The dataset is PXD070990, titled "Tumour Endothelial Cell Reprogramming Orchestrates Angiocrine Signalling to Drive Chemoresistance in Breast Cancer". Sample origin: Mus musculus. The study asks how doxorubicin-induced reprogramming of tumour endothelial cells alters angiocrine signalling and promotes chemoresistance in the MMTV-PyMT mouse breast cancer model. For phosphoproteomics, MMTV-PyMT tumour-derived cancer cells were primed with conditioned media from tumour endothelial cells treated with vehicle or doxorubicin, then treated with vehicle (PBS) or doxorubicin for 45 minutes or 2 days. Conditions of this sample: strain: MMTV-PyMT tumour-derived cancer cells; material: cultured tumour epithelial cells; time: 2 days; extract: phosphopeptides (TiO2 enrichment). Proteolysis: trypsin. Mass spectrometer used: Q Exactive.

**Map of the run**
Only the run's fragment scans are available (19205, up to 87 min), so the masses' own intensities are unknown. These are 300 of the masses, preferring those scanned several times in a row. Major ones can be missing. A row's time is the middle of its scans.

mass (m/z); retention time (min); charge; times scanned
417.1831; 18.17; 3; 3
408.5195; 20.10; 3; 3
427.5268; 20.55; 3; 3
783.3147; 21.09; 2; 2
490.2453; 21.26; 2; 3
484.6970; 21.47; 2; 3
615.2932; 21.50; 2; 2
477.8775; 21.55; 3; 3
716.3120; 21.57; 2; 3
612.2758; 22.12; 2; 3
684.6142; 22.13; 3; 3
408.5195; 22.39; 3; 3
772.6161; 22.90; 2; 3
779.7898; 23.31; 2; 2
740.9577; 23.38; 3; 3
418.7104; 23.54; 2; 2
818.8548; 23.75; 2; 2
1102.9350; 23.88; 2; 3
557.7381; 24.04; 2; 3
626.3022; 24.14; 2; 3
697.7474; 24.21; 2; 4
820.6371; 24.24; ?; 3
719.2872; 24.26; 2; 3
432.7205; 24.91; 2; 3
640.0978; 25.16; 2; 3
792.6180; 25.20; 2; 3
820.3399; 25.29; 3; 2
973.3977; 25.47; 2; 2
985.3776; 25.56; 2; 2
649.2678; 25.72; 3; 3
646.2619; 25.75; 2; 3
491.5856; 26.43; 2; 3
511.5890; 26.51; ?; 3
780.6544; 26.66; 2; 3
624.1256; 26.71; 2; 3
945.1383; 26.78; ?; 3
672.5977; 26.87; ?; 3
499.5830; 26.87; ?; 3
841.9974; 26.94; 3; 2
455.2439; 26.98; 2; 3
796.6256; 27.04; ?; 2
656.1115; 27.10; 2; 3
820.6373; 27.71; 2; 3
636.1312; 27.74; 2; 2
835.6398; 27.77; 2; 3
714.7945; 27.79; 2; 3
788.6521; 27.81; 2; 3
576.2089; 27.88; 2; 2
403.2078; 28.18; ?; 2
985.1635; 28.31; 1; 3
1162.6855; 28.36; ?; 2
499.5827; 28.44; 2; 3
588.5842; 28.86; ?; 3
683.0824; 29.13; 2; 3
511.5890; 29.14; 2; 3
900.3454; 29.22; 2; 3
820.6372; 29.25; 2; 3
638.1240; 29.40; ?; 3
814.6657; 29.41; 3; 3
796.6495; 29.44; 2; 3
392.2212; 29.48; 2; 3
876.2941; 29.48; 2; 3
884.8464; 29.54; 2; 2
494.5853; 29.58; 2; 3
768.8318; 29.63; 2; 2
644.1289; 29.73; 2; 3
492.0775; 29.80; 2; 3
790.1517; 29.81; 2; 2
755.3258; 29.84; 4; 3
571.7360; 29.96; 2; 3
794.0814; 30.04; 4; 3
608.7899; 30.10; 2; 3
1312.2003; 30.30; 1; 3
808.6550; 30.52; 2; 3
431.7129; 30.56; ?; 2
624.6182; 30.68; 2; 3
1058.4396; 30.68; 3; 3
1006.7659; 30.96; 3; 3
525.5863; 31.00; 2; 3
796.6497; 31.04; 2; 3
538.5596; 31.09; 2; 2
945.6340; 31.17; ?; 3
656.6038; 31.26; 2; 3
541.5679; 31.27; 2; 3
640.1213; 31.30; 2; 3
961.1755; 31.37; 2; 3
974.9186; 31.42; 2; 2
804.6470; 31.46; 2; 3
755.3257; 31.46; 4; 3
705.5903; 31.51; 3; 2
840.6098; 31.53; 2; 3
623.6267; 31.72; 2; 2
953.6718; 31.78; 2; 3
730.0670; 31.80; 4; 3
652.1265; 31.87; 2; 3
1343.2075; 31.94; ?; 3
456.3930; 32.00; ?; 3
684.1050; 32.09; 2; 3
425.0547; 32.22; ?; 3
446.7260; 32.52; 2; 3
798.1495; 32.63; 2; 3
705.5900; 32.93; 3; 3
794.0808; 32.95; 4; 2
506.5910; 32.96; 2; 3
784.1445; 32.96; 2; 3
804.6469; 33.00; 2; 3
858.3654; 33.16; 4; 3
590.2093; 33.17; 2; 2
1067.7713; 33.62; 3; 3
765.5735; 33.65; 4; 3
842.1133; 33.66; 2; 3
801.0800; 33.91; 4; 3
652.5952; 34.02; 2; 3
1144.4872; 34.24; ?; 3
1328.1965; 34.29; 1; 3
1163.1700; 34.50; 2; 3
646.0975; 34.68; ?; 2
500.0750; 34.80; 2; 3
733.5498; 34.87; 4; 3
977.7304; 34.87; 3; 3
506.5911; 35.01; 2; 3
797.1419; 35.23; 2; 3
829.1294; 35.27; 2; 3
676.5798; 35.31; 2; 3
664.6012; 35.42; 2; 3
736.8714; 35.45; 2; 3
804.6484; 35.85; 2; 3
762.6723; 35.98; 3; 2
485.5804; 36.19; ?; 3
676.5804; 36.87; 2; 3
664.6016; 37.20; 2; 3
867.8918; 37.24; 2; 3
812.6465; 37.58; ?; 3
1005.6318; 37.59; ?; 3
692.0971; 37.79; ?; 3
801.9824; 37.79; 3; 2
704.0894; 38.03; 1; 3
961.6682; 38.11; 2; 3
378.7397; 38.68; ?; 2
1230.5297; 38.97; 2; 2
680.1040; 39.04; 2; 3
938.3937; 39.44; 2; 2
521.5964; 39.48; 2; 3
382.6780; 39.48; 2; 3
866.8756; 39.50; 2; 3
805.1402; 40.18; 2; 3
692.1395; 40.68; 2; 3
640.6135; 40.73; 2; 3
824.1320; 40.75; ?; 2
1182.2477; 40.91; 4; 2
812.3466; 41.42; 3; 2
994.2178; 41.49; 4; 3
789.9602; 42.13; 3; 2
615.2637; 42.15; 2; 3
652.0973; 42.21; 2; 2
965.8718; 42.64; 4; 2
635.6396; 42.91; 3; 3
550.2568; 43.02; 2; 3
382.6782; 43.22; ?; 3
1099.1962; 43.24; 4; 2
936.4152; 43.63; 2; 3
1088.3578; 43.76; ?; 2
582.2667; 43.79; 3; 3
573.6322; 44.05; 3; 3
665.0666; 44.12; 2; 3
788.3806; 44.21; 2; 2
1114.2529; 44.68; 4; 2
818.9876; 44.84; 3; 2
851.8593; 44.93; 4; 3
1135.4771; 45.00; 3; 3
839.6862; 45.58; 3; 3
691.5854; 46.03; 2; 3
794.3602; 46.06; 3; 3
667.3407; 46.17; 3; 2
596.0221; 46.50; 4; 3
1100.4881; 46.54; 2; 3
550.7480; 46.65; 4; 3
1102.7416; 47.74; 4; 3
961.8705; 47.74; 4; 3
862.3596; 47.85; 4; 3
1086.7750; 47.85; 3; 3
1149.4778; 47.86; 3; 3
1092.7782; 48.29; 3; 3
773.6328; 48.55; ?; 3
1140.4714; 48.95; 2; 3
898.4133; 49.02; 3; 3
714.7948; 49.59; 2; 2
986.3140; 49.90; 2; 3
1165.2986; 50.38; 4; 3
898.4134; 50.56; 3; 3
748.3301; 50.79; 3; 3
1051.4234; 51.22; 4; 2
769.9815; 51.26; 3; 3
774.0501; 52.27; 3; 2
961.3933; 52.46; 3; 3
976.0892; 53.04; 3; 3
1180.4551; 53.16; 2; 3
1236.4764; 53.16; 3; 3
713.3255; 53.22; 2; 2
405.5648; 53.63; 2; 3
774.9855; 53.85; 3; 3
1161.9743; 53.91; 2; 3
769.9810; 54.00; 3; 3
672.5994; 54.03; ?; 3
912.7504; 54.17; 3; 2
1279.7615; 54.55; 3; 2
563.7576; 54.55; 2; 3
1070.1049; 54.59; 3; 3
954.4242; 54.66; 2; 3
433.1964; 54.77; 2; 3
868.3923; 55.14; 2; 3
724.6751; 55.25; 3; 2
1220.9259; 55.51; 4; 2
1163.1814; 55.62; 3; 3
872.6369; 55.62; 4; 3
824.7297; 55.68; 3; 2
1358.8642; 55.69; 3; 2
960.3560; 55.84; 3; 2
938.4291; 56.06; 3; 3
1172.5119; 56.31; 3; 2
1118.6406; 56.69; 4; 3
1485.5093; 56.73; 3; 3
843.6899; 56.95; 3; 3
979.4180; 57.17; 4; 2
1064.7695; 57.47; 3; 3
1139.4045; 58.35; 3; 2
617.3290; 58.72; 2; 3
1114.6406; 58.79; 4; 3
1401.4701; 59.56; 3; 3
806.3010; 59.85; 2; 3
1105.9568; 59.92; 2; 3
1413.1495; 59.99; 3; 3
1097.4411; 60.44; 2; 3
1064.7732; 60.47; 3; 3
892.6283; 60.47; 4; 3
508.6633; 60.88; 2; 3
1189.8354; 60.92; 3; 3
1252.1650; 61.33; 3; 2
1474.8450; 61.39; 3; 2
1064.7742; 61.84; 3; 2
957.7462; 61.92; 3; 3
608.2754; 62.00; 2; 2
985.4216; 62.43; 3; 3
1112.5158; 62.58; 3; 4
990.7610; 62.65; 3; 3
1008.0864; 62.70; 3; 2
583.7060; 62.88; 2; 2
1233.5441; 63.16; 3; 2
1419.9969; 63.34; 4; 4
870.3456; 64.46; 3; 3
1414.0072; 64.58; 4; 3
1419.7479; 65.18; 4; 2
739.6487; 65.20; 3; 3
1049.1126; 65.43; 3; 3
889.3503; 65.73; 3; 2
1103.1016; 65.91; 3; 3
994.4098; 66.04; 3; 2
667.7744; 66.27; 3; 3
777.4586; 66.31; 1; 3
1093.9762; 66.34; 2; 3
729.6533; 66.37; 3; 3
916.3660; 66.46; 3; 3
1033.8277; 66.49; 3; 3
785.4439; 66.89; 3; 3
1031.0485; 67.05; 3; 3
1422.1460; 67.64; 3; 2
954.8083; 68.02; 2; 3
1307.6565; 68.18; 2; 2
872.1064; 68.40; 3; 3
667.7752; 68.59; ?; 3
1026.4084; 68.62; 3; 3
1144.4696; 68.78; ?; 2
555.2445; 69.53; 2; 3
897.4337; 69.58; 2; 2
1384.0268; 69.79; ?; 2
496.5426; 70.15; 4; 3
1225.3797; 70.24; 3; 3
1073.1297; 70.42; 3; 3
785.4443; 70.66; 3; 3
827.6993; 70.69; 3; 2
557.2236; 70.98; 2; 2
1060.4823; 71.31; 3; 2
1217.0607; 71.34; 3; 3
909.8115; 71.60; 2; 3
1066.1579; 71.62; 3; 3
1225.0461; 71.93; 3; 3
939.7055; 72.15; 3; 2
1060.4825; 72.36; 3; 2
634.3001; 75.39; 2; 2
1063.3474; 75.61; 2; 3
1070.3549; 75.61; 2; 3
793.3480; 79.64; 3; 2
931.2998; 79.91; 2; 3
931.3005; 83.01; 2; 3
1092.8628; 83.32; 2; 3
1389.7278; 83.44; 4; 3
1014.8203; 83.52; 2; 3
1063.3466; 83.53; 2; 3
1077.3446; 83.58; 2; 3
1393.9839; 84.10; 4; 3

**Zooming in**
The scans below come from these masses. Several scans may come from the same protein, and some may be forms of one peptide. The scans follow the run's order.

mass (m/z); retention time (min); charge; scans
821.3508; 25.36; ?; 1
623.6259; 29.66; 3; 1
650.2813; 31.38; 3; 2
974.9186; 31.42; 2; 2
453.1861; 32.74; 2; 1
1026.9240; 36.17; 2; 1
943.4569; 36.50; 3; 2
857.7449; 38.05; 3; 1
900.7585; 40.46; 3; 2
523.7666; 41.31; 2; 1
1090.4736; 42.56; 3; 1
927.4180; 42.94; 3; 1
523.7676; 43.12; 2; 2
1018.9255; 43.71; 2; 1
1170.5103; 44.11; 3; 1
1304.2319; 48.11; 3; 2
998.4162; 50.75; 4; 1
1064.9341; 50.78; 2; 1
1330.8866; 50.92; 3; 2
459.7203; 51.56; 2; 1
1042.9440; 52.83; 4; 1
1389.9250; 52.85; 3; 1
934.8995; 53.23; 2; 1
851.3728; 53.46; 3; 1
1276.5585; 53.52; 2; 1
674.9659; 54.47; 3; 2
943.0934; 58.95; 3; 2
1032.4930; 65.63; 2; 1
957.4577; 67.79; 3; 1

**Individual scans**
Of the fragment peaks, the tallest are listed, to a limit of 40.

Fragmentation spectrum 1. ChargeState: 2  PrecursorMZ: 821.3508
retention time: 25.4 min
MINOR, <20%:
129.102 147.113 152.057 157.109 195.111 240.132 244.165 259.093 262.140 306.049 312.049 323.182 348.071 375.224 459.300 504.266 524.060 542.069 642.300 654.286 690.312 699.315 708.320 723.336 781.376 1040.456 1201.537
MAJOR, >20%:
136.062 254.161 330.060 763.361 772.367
Leading candidate: RPS[Phospho]ESDKEEELDK
Reliability: 0.75
Runners-up: RPSES[Phospho]DKEEELDK, probability 0.25
Protein: A-kinase anchor protein 12 (Akap12, Q9WTQ5)
Explained peaks, taking the likeliest candidate:
mz,ion
772.367,parent-H3PO4++
254.161,b_2+
699.315,b_12-H3PO4++
129.102,y_1-H2O+
147.113,y_1+
375.224,y_3+
262.140,y_2+
504.266,y_4+
323.182,b_3-H3PO4+
654.286,b_6-H3PO4+
1040.456,b_9-H3PO4+
259.093,EE internal

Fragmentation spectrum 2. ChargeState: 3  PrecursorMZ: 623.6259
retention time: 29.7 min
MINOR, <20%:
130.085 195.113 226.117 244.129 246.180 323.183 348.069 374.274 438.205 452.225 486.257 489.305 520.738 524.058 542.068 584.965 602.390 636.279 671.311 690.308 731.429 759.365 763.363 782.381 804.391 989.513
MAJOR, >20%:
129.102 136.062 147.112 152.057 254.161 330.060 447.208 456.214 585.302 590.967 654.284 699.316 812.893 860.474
Leading candidate: RPS[Phospho]ESDKEEELDKVK
Reliability: 0.85
Runners-up: RPSES[Phospho]DKEEELDKVK, probability 0.10
Protein: A-kinase anchor protein 12 (Akap12, Q9WTQ5)
Explained peaks, taking the likeliest candidate:
mz,ion
129.102,y_1-H2O+
254.161,b_2+
590.967,parent-H3PO4+++
654.284,b_6-H3PO4+
147.112,y_1+
812.893,b_14-H3PO4++
860.474,y_7+
456.214,b_8-H3PO4++
699.316,b_12-H3PO4++
130.085,y_1-NH3+
374.274,y_3+
759.365,y_13-H3PO4++
763.363,b_13-H3PO4++
731.429,y_6+
246.180,y_2+
989.513,y_8+
782.381,b_7-H3PO4+
602.390,y_5+
323.183,b_3-H3PO4+
520.738,b_9-H3PO4++
489.305,y_4+
244.129,DK internal
486.257,y_8-H2O++
452.225,b_4-H3PO4+

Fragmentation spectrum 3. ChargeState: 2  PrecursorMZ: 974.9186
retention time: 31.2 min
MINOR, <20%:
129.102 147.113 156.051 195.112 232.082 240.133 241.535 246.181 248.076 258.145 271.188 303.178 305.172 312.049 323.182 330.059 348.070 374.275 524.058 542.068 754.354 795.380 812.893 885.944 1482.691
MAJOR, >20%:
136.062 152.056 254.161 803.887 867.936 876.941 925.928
Compared with scan 2, the neutral mass is about 79.97 Da heavier. Shared peaks include scan 2's b_2+, y_1+, y_2+ and y_3+.
Leading candidate: RPS[Phospho]ES[Phospho]DKEEELDKVK
Reliability: 0.90
Protein: A-kinase anchor protein 12 (Akap12, Q9WTQ5)
Explained peaks:
mz,ion
254.161,b_2+
925.928,parent-H3PO4++
129.102,y_1-H2O+
323.182,b_3-H3PO4+
374.275,y_3+
246.181,y_2+
147.113,y_1+

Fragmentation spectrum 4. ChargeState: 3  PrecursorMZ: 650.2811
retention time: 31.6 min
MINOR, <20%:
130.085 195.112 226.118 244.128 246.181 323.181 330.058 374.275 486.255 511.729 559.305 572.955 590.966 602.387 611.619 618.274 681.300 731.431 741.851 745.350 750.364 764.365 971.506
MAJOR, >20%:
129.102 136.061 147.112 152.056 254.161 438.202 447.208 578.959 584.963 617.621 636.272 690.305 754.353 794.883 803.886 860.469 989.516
Same neutral mass as scan 3, at another charge and at about the same time. The peaks in common include that scan's b_2+, y_1+, y_2+ and y_3+.
Leading candidate: RPS[Phospho]ES[Phospho]DKEEELDKVK
Reliability: 0.99
Protein: A-kinase anchor protein 12 (Akap12, Q9WTQ5)
Explained peaks:
mz,ion
254.161,b_2+
129.102,y_1-H2O+
617.621,parent-H3PO4+++
860.469,y_7+
147.112,y_1+
989.516,y_8+
374.275,y_3+
323.181,b_3-H3PO4+
130.085,y_1-NH3+
731.431,y_6+
246.181,y_2+
602.387,y_5+
559.305,y_9++
486.255,y_8-H2O++
971.506,y_8-H2O+

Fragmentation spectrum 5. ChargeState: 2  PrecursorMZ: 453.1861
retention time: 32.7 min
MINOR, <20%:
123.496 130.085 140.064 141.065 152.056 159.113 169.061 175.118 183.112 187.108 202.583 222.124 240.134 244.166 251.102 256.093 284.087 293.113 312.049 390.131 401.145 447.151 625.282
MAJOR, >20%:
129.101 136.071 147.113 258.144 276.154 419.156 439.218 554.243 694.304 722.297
Leading candidate: LS[Phospho]ADYEK
Reliability: 0.95
Protein: A-kinase anchor protein 12 (Akap12, Q9WTQ5)
Explained peaks:
mz,ion
694.304,y_6-H3PO4+
439.218,y_3+
147.113,y_1+
129.101,y_1-H2O+
276.154,y_2+
258.144,y_2-H2O+
554.243,y_4+
130.085,y_1-NH3+
625.282,y_5+
183.112,b_2-H3PO4+

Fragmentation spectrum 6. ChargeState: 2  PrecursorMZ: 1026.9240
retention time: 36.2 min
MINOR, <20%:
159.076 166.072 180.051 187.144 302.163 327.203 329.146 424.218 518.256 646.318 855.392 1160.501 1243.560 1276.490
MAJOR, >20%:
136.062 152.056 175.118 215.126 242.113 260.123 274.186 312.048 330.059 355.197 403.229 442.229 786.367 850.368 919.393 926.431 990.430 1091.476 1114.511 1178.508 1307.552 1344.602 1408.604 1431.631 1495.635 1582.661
Leading candidate: SATLSSTESTAS[Phospho]GM[Oxidation]QDEVR
Reliability: 0.99
Protein: A-kinase anchor protein 12 (Akap12, Q9WTQ5)
Explained peaks:
mz,ion
242.113,b_3-H2O+
260.123,b_3+
1178.508,y_11-H3PO4+
990.430,y_9-H3PO4+
355.197,b_4-H2O+
1091.476,y_10-H3PO4+
175.118,y_1+
850.368,y_7+
1582.661,y_15-H3PO4+
1495.635,y_14-H3PO4+
403.229,y_3+
1307.552,y_12-H3PO4+
1408.604,y_13-H3PO4+
274.186,y_2+
919.393,y_8-H3PO4+
786.367,y_7-CH4SO+
442.229,b_5-H2O+
518.256,y_4+
646.318,y_5+
159.076,b_2+
1276.490,y_11+

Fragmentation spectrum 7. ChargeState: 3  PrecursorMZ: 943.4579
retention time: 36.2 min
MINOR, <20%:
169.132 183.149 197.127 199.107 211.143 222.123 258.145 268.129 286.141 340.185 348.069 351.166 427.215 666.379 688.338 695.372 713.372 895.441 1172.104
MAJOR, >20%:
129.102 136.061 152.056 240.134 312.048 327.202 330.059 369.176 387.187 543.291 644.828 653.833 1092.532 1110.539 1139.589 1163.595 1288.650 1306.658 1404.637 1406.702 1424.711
Leading candidate: EKEPTKPLESPTSPVSNETTS[Phospho]SFKK
Reliability: 0.25
Runners-up: EKEPTKPLESPTSPVSNETTSS[Phospho]FKK, probability 0.25; EKEPTKPLESPTSPVSNET[Phospho]TSSFKK, probability 0.10; EKEPTKPLESPTSPVSNETT[Phospho]SSFKK, probability 0.10; anything else, probability 0.30
Protein: A-kinase anchor protein 12 (Akap12, Q9WTQ5), if the peptide is right
Explained peaks, taking the likeliest candidate:
mz,ion
129.102,y_1-H2O+
387.187,b_3+
240.134,b_2-H2O+
327.202,PTK internal
1406.702,b_13-H2O+
369.176,b_3-H2O+
1110.539,y_10-H3PO4+
1139.589,b_10+
1306.658,y_12-H3PO4+
1424.711,b_13+
653.833,y_12-H3PO4++
1404.637,y_12+
695.372,b_6-H2O+
258.145,b_2+
340.185,PLE internal
427.215,PLES internal
713.372,b_6+
666.379,PTKPLE internal
286.141,SPT internal
268.129,SPT-H2O internal

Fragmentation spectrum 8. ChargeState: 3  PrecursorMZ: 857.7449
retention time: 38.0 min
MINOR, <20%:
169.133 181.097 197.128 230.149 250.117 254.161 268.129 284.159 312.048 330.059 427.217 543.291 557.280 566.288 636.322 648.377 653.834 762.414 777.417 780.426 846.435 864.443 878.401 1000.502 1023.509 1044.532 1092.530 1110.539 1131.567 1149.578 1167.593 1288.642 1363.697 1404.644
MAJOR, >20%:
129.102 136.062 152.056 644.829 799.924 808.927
Leading candidate: EPTKPLESPTSPVSNETTSS[Phospho]FKK
Reliability: 0.25
Runners-up: EPTKPLESPTSPVSNETTS[Phospho]SFKK, probability 0.20; EPTKPLESPTSPVSNETT[Phospho]SSFKK, probability 0.10; EPTKPLESPTSPVSNET[Phospho]TSSFKK, probability 0.05; anything else, probability 0.40
Protein: A-kinase anchor protein 12 (Akap12, Q9WTQ5), if the peptide is right
Explained peaks, taking the likeliest candidate:
mz,ion
129.102,y_1-H2O+
864.443,b_8-H2O+
1149.578,b_11-H2O+
1110.539,y_10-H3PO4+
777.417,b_7-H2O+
653.834,y_12-H3PO4++
780.426,y_7-H3PO4+
878.401,y_7+
1167.593,b_11+
1363.697,b_13+
284.159,SPV internal
427.217,PLES internal
1404.644,y_12+
648.377,b_6-H2O+
1023.509,y_9-H3PO4+

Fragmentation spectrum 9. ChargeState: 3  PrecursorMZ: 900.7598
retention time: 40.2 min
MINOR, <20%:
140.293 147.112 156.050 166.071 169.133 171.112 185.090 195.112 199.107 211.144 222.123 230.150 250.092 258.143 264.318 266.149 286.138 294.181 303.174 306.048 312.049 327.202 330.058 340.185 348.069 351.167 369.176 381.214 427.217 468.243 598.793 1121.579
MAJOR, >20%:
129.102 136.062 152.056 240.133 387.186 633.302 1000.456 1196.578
Leading candidate: EKEPTKPLESPTS[Phospho]PVSNETTSSFK
Reliability: 0.65
Runners-up: EKEPTKPLES[Phospho]PTSPVSNETTSSFK, probability 0.25; anything else, probability 0.10
Protein: A-kinase anchor protein 12 (Akap12, Q9WTQ5)
Explained peaks, taking the likeliest candidate:
mz,ion
1000.456,y_9+
129.102,y_1-H2O+
1196.578,y_11+
387.186,b_3+
633.302,y_12-H3PO4++
240.133,b_2-H2O+
369.176,b_3-H2O+
598.793,y_11++
327.202,PTK internal
427.217,PLES internal
1121.579,b_10-H2O+
468.243,y_4+
340.185,PLE internal
294.181,y_2+
381.214,y_3+
286.138,SPT internal
258.143,b_2+
147.112,y_1+
199.107,PT internal
230.150,a_2+
211.144,PL internal
171.112,PT-CO internal
185.090,b_3-H2O++

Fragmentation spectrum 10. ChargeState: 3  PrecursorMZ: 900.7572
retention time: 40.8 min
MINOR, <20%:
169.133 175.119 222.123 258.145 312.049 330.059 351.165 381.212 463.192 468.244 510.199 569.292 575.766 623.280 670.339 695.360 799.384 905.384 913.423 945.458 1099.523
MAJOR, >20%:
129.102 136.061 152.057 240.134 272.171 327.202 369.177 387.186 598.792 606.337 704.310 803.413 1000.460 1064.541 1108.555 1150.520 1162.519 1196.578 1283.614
Leading candidate: EKEPTKPLES[Phospho]PTSPVSNETTSSFK
Reliability: 0.90
Protein: A-kinase anchor protein 12 (Akap12, Q9WTQ5)
Explained peaks:
mz,ion
1196.578,y_11+
1000.460,y_9+
129.102,y_1-H2O+
240.134,b_2-H2O+
1108.555,y_21-H3PO4++
387.186,b_3+
598.792,y_11++
369.177,b_3-H2O+
1283.614,y_12+
327.202,PTK internal
1099.523,y_10+
913.423,y_8+
258.145,b_2+
670.339,y_6+
945.458,y_18-H3PO4++
799.384,y_7+
569.292,y_5+
381.212,y_3+
468.244,y_4+

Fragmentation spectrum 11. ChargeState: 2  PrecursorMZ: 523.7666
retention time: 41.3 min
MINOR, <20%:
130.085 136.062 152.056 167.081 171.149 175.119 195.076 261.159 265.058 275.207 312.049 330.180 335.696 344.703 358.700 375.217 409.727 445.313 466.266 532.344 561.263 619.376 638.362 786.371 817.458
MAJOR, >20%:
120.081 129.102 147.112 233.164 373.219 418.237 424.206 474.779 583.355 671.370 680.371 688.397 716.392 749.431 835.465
Leading candidate: LFS[Phospho]SSGLKK
Reliability: 0.98
Protein: A-kinase anchor protein 12 (Akap12, Q9WTQ5)
Explained peaks:
mz,ion
120.081,immonium F
835.465,y_8-H3PO4+
233.164,a_2+
688.397,y_7-H3PO4+
129.102,y_1-H2O+
418.237,y_8-H3PO4++
474.779,parent-H3PO4++
147.112,y_1+
619.376,y_6+
261.159,b_2+
561.263,b_6-H3PO4+
275.207,y_2+
130.085,y_1-NH3+
786.371,y_7+
330.180,b_3-H3PO4+
344.703,y_7-H3PO4++
532.344,y_5+
445.313,y_4+

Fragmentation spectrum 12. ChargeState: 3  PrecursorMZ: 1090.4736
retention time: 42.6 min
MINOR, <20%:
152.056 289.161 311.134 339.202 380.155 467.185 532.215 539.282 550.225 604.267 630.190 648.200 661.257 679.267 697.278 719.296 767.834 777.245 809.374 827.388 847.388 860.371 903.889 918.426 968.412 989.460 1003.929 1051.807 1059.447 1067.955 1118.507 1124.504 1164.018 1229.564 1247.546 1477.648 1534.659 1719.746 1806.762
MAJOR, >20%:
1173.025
Leading candidate: QAQSS[Phospho]TEIPLQAESGQGTEEEAAKDGEENR
Reliability: 0.45
Runners-up: QAQS[Phospho]STEIPLQAESGQGTEEEAAKDGEENR, probability 0.40; QAQSST[Phospho]EIPLQAESGQGTEEEAAKDGEENR, probability 0.15
Protein: A-kinase anchor protein 12 (Akap12, Q9WTQ5)
Explained peaks, taking the likeliest candidate:
mz,ion
1173.025,y_22++
1164.018,y_22-H2O++
604.267,y_5+
1229.564,y_23++
1003.929,y_19++
719.296,y_6+
903.889,y_17++
1059.447,y_20-NH3++
847.388,y_7+
1534.659,y_14+
1806.762,y_17+
989.460,y_9+
1067.955,y_20++
918.426,y_8+
339.202,PLQ internal
311.134,b_3-NH3+
827.388,b_8-H3PO4+
968.412,y_18++
289.161,y_2+
1118.507,y_10+
1247.546,y_11+
1719.746,y_16+
860.371,y_16++
767.834,y_14++
1477.648,y_13+
539.282,PLQAE internal
1124.504,y_21++

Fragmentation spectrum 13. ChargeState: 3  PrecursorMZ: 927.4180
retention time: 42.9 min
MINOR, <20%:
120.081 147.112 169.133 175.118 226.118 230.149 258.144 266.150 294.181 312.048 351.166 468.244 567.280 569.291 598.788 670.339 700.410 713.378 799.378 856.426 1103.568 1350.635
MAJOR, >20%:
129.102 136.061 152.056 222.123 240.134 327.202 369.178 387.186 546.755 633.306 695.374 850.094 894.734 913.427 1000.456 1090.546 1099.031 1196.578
Against scan 10, this peptide measures about 79.98 Da heavier. The peaks in common include that scan's y_4+, y_5+, y_6+, y_7+, y_8+, y_9+, y_11+ and y_11++.
Leading candidate: EKEPTKPLES[Phospho]PTS[Phospho]PVSNETTSSFK
Reliability: 0.90
Protein: A-kinase anchor protein 12 (Akap12, Q9WTQ5)
Explained peaks:
mz,ion
1000.456,y_9+
129.102,y_1-H2O+
1196.578,y_11+
240.134,b_2-H2O+
387.186,b_3+
327.202,PTK internal
633.306,y_12-H3PO4++
369.178,b_3-H2O+
913.427,y_8+
695.374,b_6-H2O+
598.788,y_11++
569.291,y_5+
670.339,y_6+
120.081,immonium F
713.378,b_6+
258.144,b_2+
799.378,y_7+
147.112,y_1+
230.149,a_2+
294.181,y_2+
468.244,y_4+
567.280,b_5-H2O+

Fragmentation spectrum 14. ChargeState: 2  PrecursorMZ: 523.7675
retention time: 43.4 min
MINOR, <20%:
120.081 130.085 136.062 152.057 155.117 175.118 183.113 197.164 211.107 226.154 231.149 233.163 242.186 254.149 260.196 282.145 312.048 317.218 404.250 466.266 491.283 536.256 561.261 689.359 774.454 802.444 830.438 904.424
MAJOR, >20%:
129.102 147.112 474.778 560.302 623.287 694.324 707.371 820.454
Leading candidate: KLFS[Phospho]SSGLK
Reliability: 0.95
Protein: A-kinase anchor protein 12 (Akap12, Q9WTQ5)
Explained peaks:
mz,ion
129.102,y_1-H2O+
707.371,y_7-H3PO4+
820.454,y_8-H3PO4+
474.778,parent-H3PO4++
147.112,y_1+
560.302,y_6-H3PO4+
802.444,b_8-H3PO4+
130.085,y_1-NH3+
689.359,b_7-H3PO4+
491.283,y_5+
242.186,b_2+
120.081,immonium F
404.250,y_4+
260.196,y_2+
317.218,y_3+

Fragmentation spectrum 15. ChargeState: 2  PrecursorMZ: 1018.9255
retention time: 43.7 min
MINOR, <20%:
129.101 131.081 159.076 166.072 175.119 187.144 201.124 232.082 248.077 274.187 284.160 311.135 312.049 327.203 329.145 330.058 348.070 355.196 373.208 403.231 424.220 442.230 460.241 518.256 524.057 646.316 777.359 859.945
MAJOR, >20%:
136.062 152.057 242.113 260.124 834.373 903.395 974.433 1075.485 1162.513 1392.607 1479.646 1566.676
Compared with scan 6, the neutral mass is about 16.00 Da lighter. The peaks in common include that scan's b_2+, b_3+, y_1+, y_2+, y_3+, y_4+ and y_5+. Shifted by that mass: that scan's y_7+ to 834.373.
Leading candidate: SATLSSTESTAS[Phospho]GMQDEVR
Reliability: 0.99
Protein: A-kinase anchor protein 12 (Akap12, Q9WTQ5)
Explained peaks:
mz,ion
1162.513,b_13-H3PO4+
974.433,y_9-H3PO4+
242.113,b_3-H2O+
260.124,b_3+
1566.676,y_15-H3PO4+
1075.485,y_10-H3PO4+
1479.646,y_14-H3PO4+
903.395,y_8-H3PO4+
1392.607,y_13-H3PO4+
834.373,y_7+
175.119,y_1+
355.196,b_4-H2O+
646.316,y_5+
274.187,y_2+
403.231,y_3+
518.256,y_4+
442.230,b_5-H2O+
159.076,b_2+
460.241,b_5+
777.359,b_8+
373.208,b_4+
131.081,a_2+
201.124,LS internal

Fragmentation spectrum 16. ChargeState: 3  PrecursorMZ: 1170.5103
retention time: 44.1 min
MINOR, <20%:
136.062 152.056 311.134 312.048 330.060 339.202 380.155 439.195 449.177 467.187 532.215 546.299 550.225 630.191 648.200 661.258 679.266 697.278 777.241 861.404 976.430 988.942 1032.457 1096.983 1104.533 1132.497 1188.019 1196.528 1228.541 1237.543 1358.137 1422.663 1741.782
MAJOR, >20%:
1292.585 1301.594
Leading candidate: [Gln->pyro-Glu]-QAQS[Phospho]STEIPLQAESGQGTEEEAAKDGEENREK
Reliability: 0.75
Runners-up: [Gln->pyro-Glu]-QAQSS[Phospho]TEIPLQAESGQGTEEEAAKDGEENREK, probability 0.10
Protein: A-kinase anchor protein 12 (Akap12, Q9WTQ5)
Explained peaks, taking the likeliest candidate:
mz,ion
1301.594,y_24++
1292.585,y_24-H2O++
861.404,y_7+
1132.497,y_21++
1358.137,y_25++
311.134,b_3+
380.155,b_4-H3PO4+
467.187,b_5-H3PO4+
1032.457,y_19++
1188.019,y_22-NH3++
777.241,b_7-H2O+
648.200,b_6-H2O+
976.430,y_8+
1422.663,y_26++
1196.528,y_22++
697.278,b_7-H3PO4+
1096.983,y_20++
339.202,PLQ internal
546.299,y_4+
988.942,y_18++
1104.533,y_9+

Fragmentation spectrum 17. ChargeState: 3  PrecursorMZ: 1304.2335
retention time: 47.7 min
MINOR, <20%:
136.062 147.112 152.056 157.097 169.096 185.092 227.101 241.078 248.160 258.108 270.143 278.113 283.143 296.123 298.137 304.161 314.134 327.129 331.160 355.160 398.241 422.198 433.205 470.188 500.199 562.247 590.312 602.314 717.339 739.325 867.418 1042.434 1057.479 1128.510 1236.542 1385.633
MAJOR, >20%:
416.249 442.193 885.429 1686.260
Leading candidate: SPEQPAESDTPSELELSGHGPAAEAS[Phospho]GAAGDPADADPATK
Reliability: 0.55
Runners-up: SPEQPAESDTPS[Phospho]ELELSGHGPAAEASGAAGDPADADPATK, probability 0.15; SPEQPAESDTPSELELS[Phospho]GHGPAAEASGAAGDPADADPATK, probability 0.15; anything else, probability 0.15
Protein: A-kinase anchor protein 12 (Akap12, Q9WTQ5)
Explained peaks, taking the likeliest candidate:
mz,ion
416.249,y_4+
885.429,y_9+
1686.260,y_36-H3PO4++
442.193,b_4+
602.314,y_6+
355.160,PEQ internal
185.092,b_2+
314.134,b_3+
296.123,b_3-H2O+
248.160,y_2+
1057.479,y_11+
470.188,PADAD internal
739.325,b_7+
227.101,PE internal
157.097,a_2+
1128.510,y_12+
169.096,PA internal
500.199,PAESD internal
298.137,PAE internal
147.112,y_1+
1042.434,b_10+
270.143,PAT internal
398.241,y_4-H2O+
717.339,y_7+
258.108,EQ internal
867.418,y_9-H2O+

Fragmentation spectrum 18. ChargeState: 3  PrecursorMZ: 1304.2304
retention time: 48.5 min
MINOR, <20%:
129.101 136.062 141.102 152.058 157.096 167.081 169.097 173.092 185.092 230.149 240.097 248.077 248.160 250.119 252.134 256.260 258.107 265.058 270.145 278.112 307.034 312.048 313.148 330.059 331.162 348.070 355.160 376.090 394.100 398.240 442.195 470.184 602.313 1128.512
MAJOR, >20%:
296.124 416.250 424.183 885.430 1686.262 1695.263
Leading candidate: S[Phospho]PEQPAESDTPSELELSGHGPAAEASGAAGDPADADPATK
Reliability: 0.60
Runners-up: anything else, probability 0.40
Protein: A-kinase anchor protein 12 (Akap12, Q9WTQ5), if the peptide is right
Explained peaks:
mz,ion
416.250,y_4+
885.430,y_9+
296.124,b_3-H3PO4+
1695.263,y_36++
424.183,b_4-H3PO4+
1686.262,y_36-H2O++
602.313,y_6+
470.184,PADAD internal
355.160,PEQ internal
1128.512,y_12+
248.160,y_2+
169.097,PA internal
394.100,b_3+
270.145,PAT internal
398.240,y_4-H2O+
129.101,y_1-H2O+
167.081,b_2-H3PO4+
240.097,EQ-H2O internal
185.092,PS internal
141.102,PA-CO internal
376.090,b_3-H2O+
258.107,EQ internal
230.149,y_2-H2O+
157.096,PS-CO internal
265.058,b_2+
252.134,PAT-H2O internal
173.092,AT internal

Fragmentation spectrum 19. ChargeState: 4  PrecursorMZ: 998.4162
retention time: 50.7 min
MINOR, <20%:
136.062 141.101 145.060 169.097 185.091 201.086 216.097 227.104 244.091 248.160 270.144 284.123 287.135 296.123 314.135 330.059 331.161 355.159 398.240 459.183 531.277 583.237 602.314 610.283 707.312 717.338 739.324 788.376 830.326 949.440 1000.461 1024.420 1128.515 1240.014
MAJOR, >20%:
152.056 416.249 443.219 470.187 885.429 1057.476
Leading candidate: SPEQPAESDT[Phospho]PS[Phospho]ELELSGHGPAAEASGAAGDPADADPATK
Reliability: 0.30
Runners-up: SPEQPAES[Phospho]DTPS[Phospho]ELELSGHGPAAEASGAAGDPADADPATK, probability 0.15; SPEQPAESDT[Phospho]PSELELS[Phospho]GHGPAAEASGAAGDPADADPATK, probability 0.15; SPEQPAES[Phospho]DTPSELELS[Phospho]GHGPAAEASGAAGDPADADPATK, probability 0.05; anything else, probability 0.35
Protein: A-kinase anchor protein 12 (Akap12, Q9WTQ5), if the peptide is right
Explained peaks, taking the likeliest candidate:
mz,ion
885.429,y_9+
416.249,y_4+
1057.476,y_11+
443.219,y_9++
470.187,PADAD internal
1000.461,y_10+
1024.420,b_10-H3PO4+
1128.515,y_12+
739.324,b_7+
1240.014,b_24-H3PO4++
717.338,y_7+
602.314,y_6+
788.376,y_8+
355.159,PEQ internal
284.123,DPA internal
169.097,PA internal
248.160,y_2+
244.091,AGD internal
531.277,y_5+
314.135,b_3+
610.283,b_6+
296.123,b_3-H2O+
141.101,PA-CO internal
398.240,y_4-H2O+
216.097,ASG internal
270.144,PAT internal
185.091,b_2+
227.104,PE internal
201.086,AE internal
287.135,ASGA internal
145.060,SG internal

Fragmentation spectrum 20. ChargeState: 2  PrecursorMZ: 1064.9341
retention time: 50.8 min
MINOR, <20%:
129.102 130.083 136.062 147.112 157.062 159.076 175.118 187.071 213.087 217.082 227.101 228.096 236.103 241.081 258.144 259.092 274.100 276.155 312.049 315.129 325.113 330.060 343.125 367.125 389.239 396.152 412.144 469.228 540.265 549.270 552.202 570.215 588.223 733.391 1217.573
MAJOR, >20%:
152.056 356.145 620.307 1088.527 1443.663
Leading candidate: GESSASS[Phospho]PEEPEEIAC[Carbamidomethyl]LEK
Reliability: 0.55
Runners-up: GESS[Phospho]ASSPEEPEEIAC[Carbamidomethyl]LEK, probability 0.20; GESSAS[Phospho]SPEEPEEIAC[Carbamidomethyl]LEK, probability 0.20
Protein: A-kinase anchor protein 12 (Akap12, Q9WTQ5)
Explained peaks, taking the likeliest candidate:
mz,ion
1088.527,y_9+
1443.663,y_12+
620.307,y_5+
356.145,PEE internal
549.270,y_4+
1217.573,y_10+
733.391,y_6+
588.223,b_7-H3PO4+
129.102,y_1-H2O+
227.101,PE internal
187.071,b_2+
389.239,y_3+
258.144,y_2-H2O+
343.125,b_4-H2O+
540.265,PEEIA internal
469.228,PEEI internal
147.112,y_1+
159.076,a_2+
276.155,y_2+
241.081,EE-H2O internal
274.100,b_3+
259.092,EE internal
217.082,ES internal

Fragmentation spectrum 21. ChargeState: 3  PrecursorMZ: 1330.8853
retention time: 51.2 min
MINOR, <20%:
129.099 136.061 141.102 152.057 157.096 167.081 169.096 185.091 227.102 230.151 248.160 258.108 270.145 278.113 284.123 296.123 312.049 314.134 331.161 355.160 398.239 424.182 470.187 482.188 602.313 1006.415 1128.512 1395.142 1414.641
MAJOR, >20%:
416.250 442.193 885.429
Leading candidate: SPEQPAES[Phospho]DT[Phospho]PSELELSGHGPAAEASGAAGDPADADPATK
Reliability: 0.60
Runners-up: SPEQPAESDT[Phospho]PSELELS[Phospho]GHGPAAEASGAAGDPADADPATK, probability 0.05; SPEQPAESDT[Phospho]PS[Phospho]ELELSGHGPAAEASGAAGDPADADPATK, probability 0.05; anything else, probability 0.30
Protein: A-kinase anchor protein 12 (Akap12, Q9WTQ5), if the peptide is right
Explained peaks, taking the likeliest candidate:
mz,ion
416.250,y_4+
885.429,y_9+
442.193,b_4+
1395.142,y_30++
602.313,y_6+
355.160,PEQ internal
470.187,PADAD internal
296.123,b_3-H2O+
314.134,b_3+
248.160,y_2+
157.096,a_2+
185.091,b_2+
1414.641,y_16+
169.096,PA internal
1128.512,y_12+
398.239,y_4-H2O+
227.102,PE internal
424.182,b_4-H2O+
270.145,PAT internal
284.123,DPA internal
141.102,PA-CO internal
258.108,EQ internal
167.081,b_2-H2O+
230.151,y_2-H2O+

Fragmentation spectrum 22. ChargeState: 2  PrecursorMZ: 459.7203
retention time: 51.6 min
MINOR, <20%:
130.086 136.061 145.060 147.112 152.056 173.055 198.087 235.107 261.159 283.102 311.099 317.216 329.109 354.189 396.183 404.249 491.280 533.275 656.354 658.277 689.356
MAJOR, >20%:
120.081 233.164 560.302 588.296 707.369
Relative to scan 11, the neutral mass is about 128.09 Da lighter. Shared peaks include scan 11's b_2+ and y_1+. Moved by the same mass: scan 11's y_4+ to 317.216 (y_3+ here), y_5+ to 404.249 (y_4+ here), y_6+ to 491.280 (y_5+ here), y_7+ to 658.277 (y_6+ here).
Leading candidate: LFS[Phospho]SSGLK
Reliability: 0.98
Protein: A-kinase anchor protein 12 (Akap12, Q9WTQ5)
Explained peaks:
mz,ion
707.369,y_7-H3PO4+
120.081,immonium F
560.302,y_6-H3PO4+
233.164,a_2+
147.112,y_1+
130.086,y_1-NH3+
491.280,y_5+
658.277,y_6+
404.249,y_4+
317.216,y_3+
261.159,b_2+
354.189,y_7-H3PO4++
145.060,SG internal

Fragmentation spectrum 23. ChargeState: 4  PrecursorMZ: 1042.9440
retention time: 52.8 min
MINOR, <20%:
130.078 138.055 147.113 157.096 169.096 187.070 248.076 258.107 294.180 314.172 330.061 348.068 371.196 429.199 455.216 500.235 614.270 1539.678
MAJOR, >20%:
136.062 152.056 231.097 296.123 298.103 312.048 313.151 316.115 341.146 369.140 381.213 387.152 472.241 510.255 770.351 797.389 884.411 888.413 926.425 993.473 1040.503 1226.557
Leading candidate: EADALPASTQEQDQAHGSSS[Phospho]PEPAGSPSEGEGVSTWESFK picked at isotope +1
Reliability: 0.45
Runners-up: EADALPASTQEQDQAHGSS[Phospho]SPEPAGSPSEGEGVSTWESFK picked at isotope +1, probability 0.10; EADALPASTQEQDQAHGS[Phospho]SSPEPAGSPSEGEGVSTWESFK picked at isotope +1, probability 0.10; EADALPAS[Phospho]TQEQDQAHGSSSPEPAGSPSEGEGVSTWESFK picked at isotope +1, probability 0.10; anything else, probability 0.25
Protein: A-kinase anchor protein 12 (Akap12, Q9WTQ5), if the peptide is right
Explained peaks, taking the likeliest candidate:
mz,ion
884.411,y_7+
770.351,y_14++
1040.503,y_9+
369.140,b_4-H2O+
926.425,y_18++
387.152,b_4+
381.213,y_3+
298.103,b_3-H2O+
1226.557,y_11+
313.151,PAGS internal
316.115,b_3+
472.241,a_5+
510.255,y_4+
797.389,y_6+
187.070,AD internal
1539.678,y_14+
500.235,b_5+
294.180,y_2+
258.107,QE internal
147.113,y_1+
169.096,PA internal
157.096,GV internal

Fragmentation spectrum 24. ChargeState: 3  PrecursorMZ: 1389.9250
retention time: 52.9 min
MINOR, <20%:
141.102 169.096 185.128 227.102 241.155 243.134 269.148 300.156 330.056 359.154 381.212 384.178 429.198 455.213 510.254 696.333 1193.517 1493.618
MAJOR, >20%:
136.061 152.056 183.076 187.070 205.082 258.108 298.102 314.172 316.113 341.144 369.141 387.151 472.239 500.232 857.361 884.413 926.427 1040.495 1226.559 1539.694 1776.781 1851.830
Leading candidate: EADALPASTQEQDQAHGSSS[Phospho]PEPAGSPSEGEGVSTWESFK
Reliability: 0.55
Runners-up: EADALPASTQEQDQAHGSS[Phospho]SPEPAGSPSEGEGVSTWESFK, probability 0.15; EADALPASTQEQDQAHGS[Phospho]SSPEPAGSPSEGEGVSTWESFK, probability 0.10; EADALPAS[Phospho]TQEQDQAHGSSSPEPAGSPSEGEGVSTWESFK, probability 0.10; anything else, probability 0.10
Protein: A-kinase anchor protein 12 (Akap12, Q9WTQ5)
Explained peaks, taking the likeliest candidate:
mz,ion
298.102,b_3-H2O+
1539.694,y_14+
316.113,b_3+
387.151,b_4+
369.141,b_4-H2O+
884.413,y_7+
1226.559,y_11+
1851.830,y_18+
472.239,a_5+
183.076,b_2-H2O+
1040.495,y_9+
926.427,y_18++
187.070,AD internal
500.232,b_5+
258.108,QE internal
696.333,y_5+
381.212,y_3+
185.128,AL internal
169.096,PA internal
359.154,a_4+
510.254,y_4+
141.102,PA-CO internal
227.102,PE internal
300.156,DAL internal

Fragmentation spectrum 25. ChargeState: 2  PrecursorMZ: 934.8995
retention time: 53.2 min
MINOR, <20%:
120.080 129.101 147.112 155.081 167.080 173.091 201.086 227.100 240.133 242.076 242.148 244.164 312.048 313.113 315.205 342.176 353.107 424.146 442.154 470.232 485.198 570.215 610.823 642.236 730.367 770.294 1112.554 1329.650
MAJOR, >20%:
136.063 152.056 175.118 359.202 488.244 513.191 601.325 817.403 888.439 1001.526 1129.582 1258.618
Leading candidate: AEDS[Phospho]GAEQLASEIEPSR
Reliability: 0.99
Protein: A-kinase anchor protein 12 (Akap12, Q9WTQ5)
Explained peaks:
mz,ion
359.202,y_3+
888.439,y_8+
817.403,y_7+
1001.526,y_9+
1258.618,y_11+
488.244,y_4+
1129.582,y_10+
601.325,y_5+
513.191,b_6-H3PO4+
175.118,y_1+
730.367,y_6+
442.154,b_5-H3PO4+
1112.554,y_10-NH3+
642.236,b_7-H3PO4+
201.086,b_2+
770.294,b_8-H3PO4+
342.176,y_3-NH3+
1329.650,y_12+
470.232,y_4-H2O+
173.091,a_2+
242.148,QL internal
227.100,EP internal

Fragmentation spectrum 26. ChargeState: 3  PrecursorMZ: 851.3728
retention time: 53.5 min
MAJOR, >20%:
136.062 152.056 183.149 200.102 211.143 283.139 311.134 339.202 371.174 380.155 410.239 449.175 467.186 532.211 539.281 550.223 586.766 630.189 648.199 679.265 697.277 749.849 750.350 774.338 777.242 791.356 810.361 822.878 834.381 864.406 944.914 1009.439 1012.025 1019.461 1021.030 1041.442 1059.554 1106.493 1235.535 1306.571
Leading candidate: [Gln->pyro-Glu]-QAQS[Phospho]STEIPLQAESGQGTEEEAAK
Reliability: 0.80
Runners-up: [Gln->pyro-Glu]-QAQSS[Phospho]TEIPLQAESGQGTEEEAAK, probability 0.05
Protein: A-kinase anchor protein 12 (Akap12, Q9WTQ5)
Explained peaks, taking the likeliest candidate:
mz,ion
834.381,y_8+
339.202,PLQ internal
1106.493,y_11+
1019.461,y_10+
311.134,b_3+
697.277,b_7-H3PO4+
283.139,a_3+
1306.571,y_13+
380.155,b_4-H3PO4+
810.361,b_8-H3PO4+
467.186,b_5-H3PO4+
1235.535,y_12+
777.242,b_7-H2O+
648.199,b_6-H2O+
410.239,PLQA internal
539.281,PLQAE internal

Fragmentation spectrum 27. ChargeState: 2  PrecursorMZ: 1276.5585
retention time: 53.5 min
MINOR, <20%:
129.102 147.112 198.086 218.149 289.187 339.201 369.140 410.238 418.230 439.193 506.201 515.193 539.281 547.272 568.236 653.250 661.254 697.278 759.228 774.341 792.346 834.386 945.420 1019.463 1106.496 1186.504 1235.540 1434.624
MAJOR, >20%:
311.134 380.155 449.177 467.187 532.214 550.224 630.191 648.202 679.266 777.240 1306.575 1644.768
Leading candidate: [Gln->pyro-Glu]-QAQS[Phospho]STEIPLQAESGQGTEEEAAK
Reliability: 0.90
Runners-up: [Gln->pyro-Glu]-QAQSS[Phospho]TEIPLQAESGQGTEEEAAK, probability 0.05
Protein: A-kinase anchor protein 12 (Akap12, Q9WTQ5)
Explained peaks, taking the likeliest candidate:
mz,ion
1644.768,y_16+
467.187,b_5-H3PO4+
380.155,b_4-H3PO4+
777.240,b_7-H2O+
648.202,b_6-H2O+
311.134,b_3+
1306.575,y_13+
1106.496,y_11+
697.278,b_7-H3PO4+
834.386,y_8+
1019.463,y_10+
1235.540,y_12+
339.201,PLQ internal
1434.624,y_14+
129.102,y_1-H2O+
289.187,y_3+
539.281,PLQAE internal
218.149,y_2+
547.272,y_5+
945.420,y_9-NH3+
418.230,y_4+
147.112,y_1+
568.236,b_6-H3PO4+
410.238,PLQA internal

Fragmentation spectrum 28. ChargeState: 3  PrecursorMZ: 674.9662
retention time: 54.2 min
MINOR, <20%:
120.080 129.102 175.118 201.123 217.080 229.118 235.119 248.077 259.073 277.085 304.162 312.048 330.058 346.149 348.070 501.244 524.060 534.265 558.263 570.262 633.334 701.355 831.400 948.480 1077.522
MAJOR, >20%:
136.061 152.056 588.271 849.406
Leading candidate: HPEGIVSEVEM[Oxidation]LSS[Phospho]QER
Reliability: 0.85
Runners-up: HPEGIVSEVEM[Oxidation]LS[Phospho]SQER, probability 0.15
Protein: A-kinase anchor protein 12 (Akap12, Q9WTQ5)
Explained peaks, taking the likeliest candidate:
mz,ion
849.406,b_8+
588.271,y_5-H3PO4+
701.355,y_6-H3PO4+
831.400,b_8-H2O+
175.118,y_1+
633.334,b_6+
948.480,b_9+
346.149,b_3-H2O+
235.119,b_2+
534.265,b_5+
1077.522,b_10+
501.244,y_4-H3PO4+
304.162,y_2+

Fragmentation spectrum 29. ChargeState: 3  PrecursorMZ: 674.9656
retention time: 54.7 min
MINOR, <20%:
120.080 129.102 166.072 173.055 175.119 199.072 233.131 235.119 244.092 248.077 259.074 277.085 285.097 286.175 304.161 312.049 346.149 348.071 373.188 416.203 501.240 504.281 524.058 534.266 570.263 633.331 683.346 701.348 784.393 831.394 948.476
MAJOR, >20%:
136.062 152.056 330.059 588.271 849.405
The same precursor as scan 28. Shared peaks include scan 28's b_2+, b_5+, b_6+, b_8+, b_9+, y_1+ and y_2+.
Leading candidate: HPEGIVSEVEM[Oxidation]LSS[Phospho]QER
Reliability: 0.90
Runners-up: HPEGIVSEVEM[Oxidation]LS[Phospho]SQER, probability 0.10
Protein: A-kinase anchor protein 12 (Akap12, Q9WTQ5)
Explained peaks, taking the likeliest candidate:
mz,ion
849.405,b_8+
588.271,y_5-H3PO4+
701.348,y_6-H3PO4+
831.394,b_8-H2O+
175.119,y_1+
346.149,b_3-H2O+
633.331,b_6+
235.119,b_2+
534.266,b_5+
501.240,y_4-H3PO4+
948.476,b_9+
416.203,b_8-H2O++
304.161,y_2+

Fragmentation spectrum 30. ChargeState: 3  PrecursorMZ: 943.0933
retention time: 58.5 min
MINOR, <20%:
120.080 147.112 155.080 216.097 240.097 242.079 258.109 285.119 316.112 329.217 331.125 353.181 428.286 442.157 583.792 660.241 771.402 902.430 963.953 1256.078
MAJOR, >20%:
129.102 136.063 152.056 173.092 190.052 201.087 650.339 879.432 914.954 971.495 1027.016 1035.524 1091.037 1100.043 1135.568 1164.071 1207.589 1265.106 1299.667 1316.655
Leading candidate: AEDSGAEQLASEIEPSREESWVS[Phospho]IK
Reliability: 0.85
Runners-up: AEDSGAEQLASEIEPSREES[Phospho]WVSIK, probability 0.10
Protein: A-kinase anchor protein 12 (Akap12, Q9WTQ5)
Explained peaks, taking the likeliest candidate:
mz,ion
914.954,y_16-H3PO4++
971.495,y_17-H3PO4++
1100.043,y_19-H3PO4++
201.087,b_2+
879.432,y_15-H3PO4++
650.339,y_11-H3PO4++
1265.106,y_23-H3PO4++
1207.589,y_22-H3PO4++
1035.524,y_18-H3PO4++
1164.071,y_21-H3PO4++
173.092,a_2+
1299.667,y_11-H3PO4+
129.102,y_1-H2O+
1135.568,y_20-H3PO4++
316.112,b_3+
771.402,y_13-H3PO4++
442.157,b_5-H2O+
428.286,y_4-H3PO4+
147.112,y_1+
329.217,y_3-H3PO4+
258.109,EQ internal
963.953,y_16++
660.241,b_7+
240.097,EQ-H2O internal
331.125,DSGA internal
216.097,SGA internal

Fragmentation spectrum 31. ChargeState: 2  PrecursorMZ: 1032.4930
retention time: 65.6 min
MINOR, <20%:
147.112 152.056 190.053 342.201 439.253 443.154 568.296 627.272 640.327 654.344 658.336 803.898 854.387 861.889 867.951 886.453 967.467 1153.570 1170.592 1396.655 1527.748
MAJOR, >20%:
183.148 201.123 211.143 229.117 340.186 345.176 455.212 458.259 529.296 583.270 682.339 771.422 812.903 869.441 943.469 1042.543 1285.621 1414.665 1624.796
Leading candidate: VELPLEDQVGDLEALS[Phospho]EK
Reliability: 0.99
Protein: A-kinase anchor protein 12 (Akap12, Q9WTQ5)
Explained peaks:
mz,ion
943.469,y_9-H3PO4+
812.903,y_15-H3PO4++
229.117,b_2+
183.148,LP-CO internal
529.296,y_5-H3PO4+
1285.621,y_12-H3PO4+
455.212,PLED internal
211.143,LP internal
340.186,ELP internal
1042.543,y_10-H3PO4+
771.422,y_7-H3PO4+
1414.665,y_13-H3PO4+
201.123,a_2+
458.259,y_4-H3PO4+
1624.796,y_15-H3PO4+
583.270,PLEDQ internal
345.176,y_3-H3PO4+
869.441,y_16-H3PO4++
682.339,PLEDQV internal
658.336,y_6-H3PO4+
1170.592,y_11-H3PO4+
443.154,y_3+
439.253,b_4+
1527.748,y_14-H3PO4+
627.272,y_5+
886.453,y_8-H3PO4+
342.201,b_3+
147.112,y_1+
861.889,y_15++

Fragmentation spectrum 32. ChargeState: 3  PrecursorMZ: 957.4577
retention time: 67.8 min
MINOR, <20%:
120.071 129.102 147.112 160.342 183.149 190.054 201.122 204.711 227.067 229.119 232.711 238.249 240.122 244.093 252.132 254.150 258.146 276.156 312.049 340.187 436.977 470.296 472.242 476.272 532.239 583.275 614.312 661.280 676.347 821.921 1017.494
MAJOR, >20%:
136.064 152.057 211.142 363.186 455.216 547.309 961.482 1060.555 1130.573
Leading candidate: LS[Phospho]ADYEKVELPLEDQVGDLEALSEK
Reliability: 0.99
Protein: A-kinase anchor protein 12 (Akap12, Q9WTQ5)
Explained peaks:
mz,ion
961.482,y_9+
1130.573,b_10-H3PO4+
1060.555,y_10+
547.309,y_5+
363.186,y_3+
455.216,PLED internal
340.187,ELP internal
1017.494,b_9-H3PO4+
129.102,y_1-H2O+
661.280,b_6-H3PO4+
583.275,PLEDQ internal
821.921,y_15++
244.093,DQ internal
472.242,y_9-H2O++
614.312,b_11-H3PO4++
676.347,y_6+
147.112,y_1+
201.122,LS internal
532.239,b_5-H3PO4+
470.296,KVEL internal
476.272,y_4+
276.156,y_2+
254.150,b_3-H3PO4+
229.119,VE internal
258.146,y_2-H2O+

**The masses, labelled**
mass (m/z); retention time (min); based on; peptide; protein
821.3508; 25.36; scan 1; RPS[Phospho]ESDKEEELDK (site uncertain); Akap12
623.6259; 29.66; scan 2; RPS[Phospho]ESDKEEELDKVK (site uncertain); Akap12
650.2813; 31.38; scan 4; RPS[Phospho]ES[Phospho]DKEEELDKVK; Akap12
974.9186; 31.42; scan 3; RPS[Phospho]ES[Phospho]DKEEELDKVK; Akap12
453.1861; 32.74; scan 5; LS[Phospho]ADYEK; Akap12
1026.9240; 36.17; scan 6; SATLSSTESTAS[Phospho]GM[Oxidation]QDEVR; Akap12
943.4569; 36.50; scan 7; EKEPTKPLESPTSPVSNETTS[Phospho]SFKK (only a guess); Akap12, if the peptide is right
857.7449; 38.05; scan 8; EPTKPLESPTSPVSNETTSS[Phospho]FKK (only a guess); Akap12, if the peptide is right
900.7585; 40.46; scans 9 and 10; EKEPTKPLES[Phospho]PTSPVSNETTSSFK; Akap12
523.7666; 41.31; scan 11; LFS[Phospho]SSGLKK; Akap12
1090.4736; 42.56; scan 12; QAQSS[Phospho]TEIPLQAESGQGTEEEAAKDGEENR (site uncertain); Akap12
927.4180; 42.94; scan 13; EKEPTKPLES[Phospho]PTS[Phospho]PVSNETTSSFK; Akap12
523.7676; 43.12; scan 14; KLFS[Phospho]SSGLK; Akap12
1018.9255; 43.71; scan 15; SATLSSTESTAS[Phospho]GMQDEVR; Akap12
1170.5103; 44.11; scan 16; [Gln->pyro-Glu]-QAQS[Phospho]STEIPLQAESGQGTEEEAAKDGEENREK (site uncertain); Akap12
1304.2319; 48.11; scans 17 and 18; S[Phospho]PEQPAESDTPSELELSGHGPAAEASGAAGDPADADPATK (uncertain); Akap12, if the peptide is right
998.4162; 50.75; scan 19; SPEQPAESDT[Phospho]PS[Phospho]ELELSGHGPAAEASGAAGDPADADPATK (only a guess); Akap12, if the peptide is right
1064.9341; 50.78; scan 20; GESSASS[Phospho]PEEPEEIAC[Carbamidomethyl]LEK (site uncertain); Akap12
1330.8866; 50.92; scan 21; SPEQPAES[Phospho]DT[Phospho]PSELELSGHGPAAEASGAAGDPADADPATK (uncertain); Akap12, if the peptide is right
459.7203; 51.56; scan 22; LFS[Phospho]SSGLK; Akap12
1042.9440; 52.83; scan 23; EADALPASTQEQDQAHGSSS[Phospho]PEPAGSPSEGEGVSTWESFK picked at isotope +1 (only a guess); Akap12, if the peptide is right
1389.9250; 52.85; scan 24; EADALPASTQEQDQAHGSSS[Phospho]PEPAGSPSEGEGVSTWESFK (site uncertain); Akap12
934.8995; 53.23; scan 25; AEDS[Phospho]GAEQLASEIEPSR; Akap12
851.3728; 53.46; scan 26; [Gln->pyro-Glu]-QAQS[Phospho]STEIPLQAESGQGTEEEAAK (site uncertain); Akap12
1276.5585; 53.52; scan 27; [Gln->pyro-Glu]-QAQS[Phospho]STEIPLQAESGQGTEEEAAK (site uncertain); Akap12
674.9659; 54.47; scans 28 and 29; HPEGIVSEVEM[Oxidation]LSS[Phospho]QER (site uncertain); Akap12
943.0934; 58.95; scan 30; AEDSGAEQLASEIEPSREESWVS[Phospho]IK (site uncertain); Akap12
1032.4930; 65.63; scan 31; VELPLEDQVGDLEALS[Phospho]EK; Akap12
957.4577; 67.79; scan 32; LS[Phospho]ADYEKVELPLEDQVGDLEALSEK; Akap12

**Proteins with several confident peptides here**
- Scans 1, 2, 3, 4, 5, 6, 9, 10, 11, 12, 13, 14, 15, 16, 17, 20, 22, 24, 25, 26, 27, 28, 29, 30, 31 and 32: 19 peptides of A-kinase anchor protein 12 (Akap12, Q9WTQ5). These scans cover residues 11-50, 231-284, 349-373, 476-492, 502-511, 549-567, 611-644, 708-747 and 764-788 of its 1684 residues. Scans 7, 8, 18, 19, 21 and 23 may belong here too.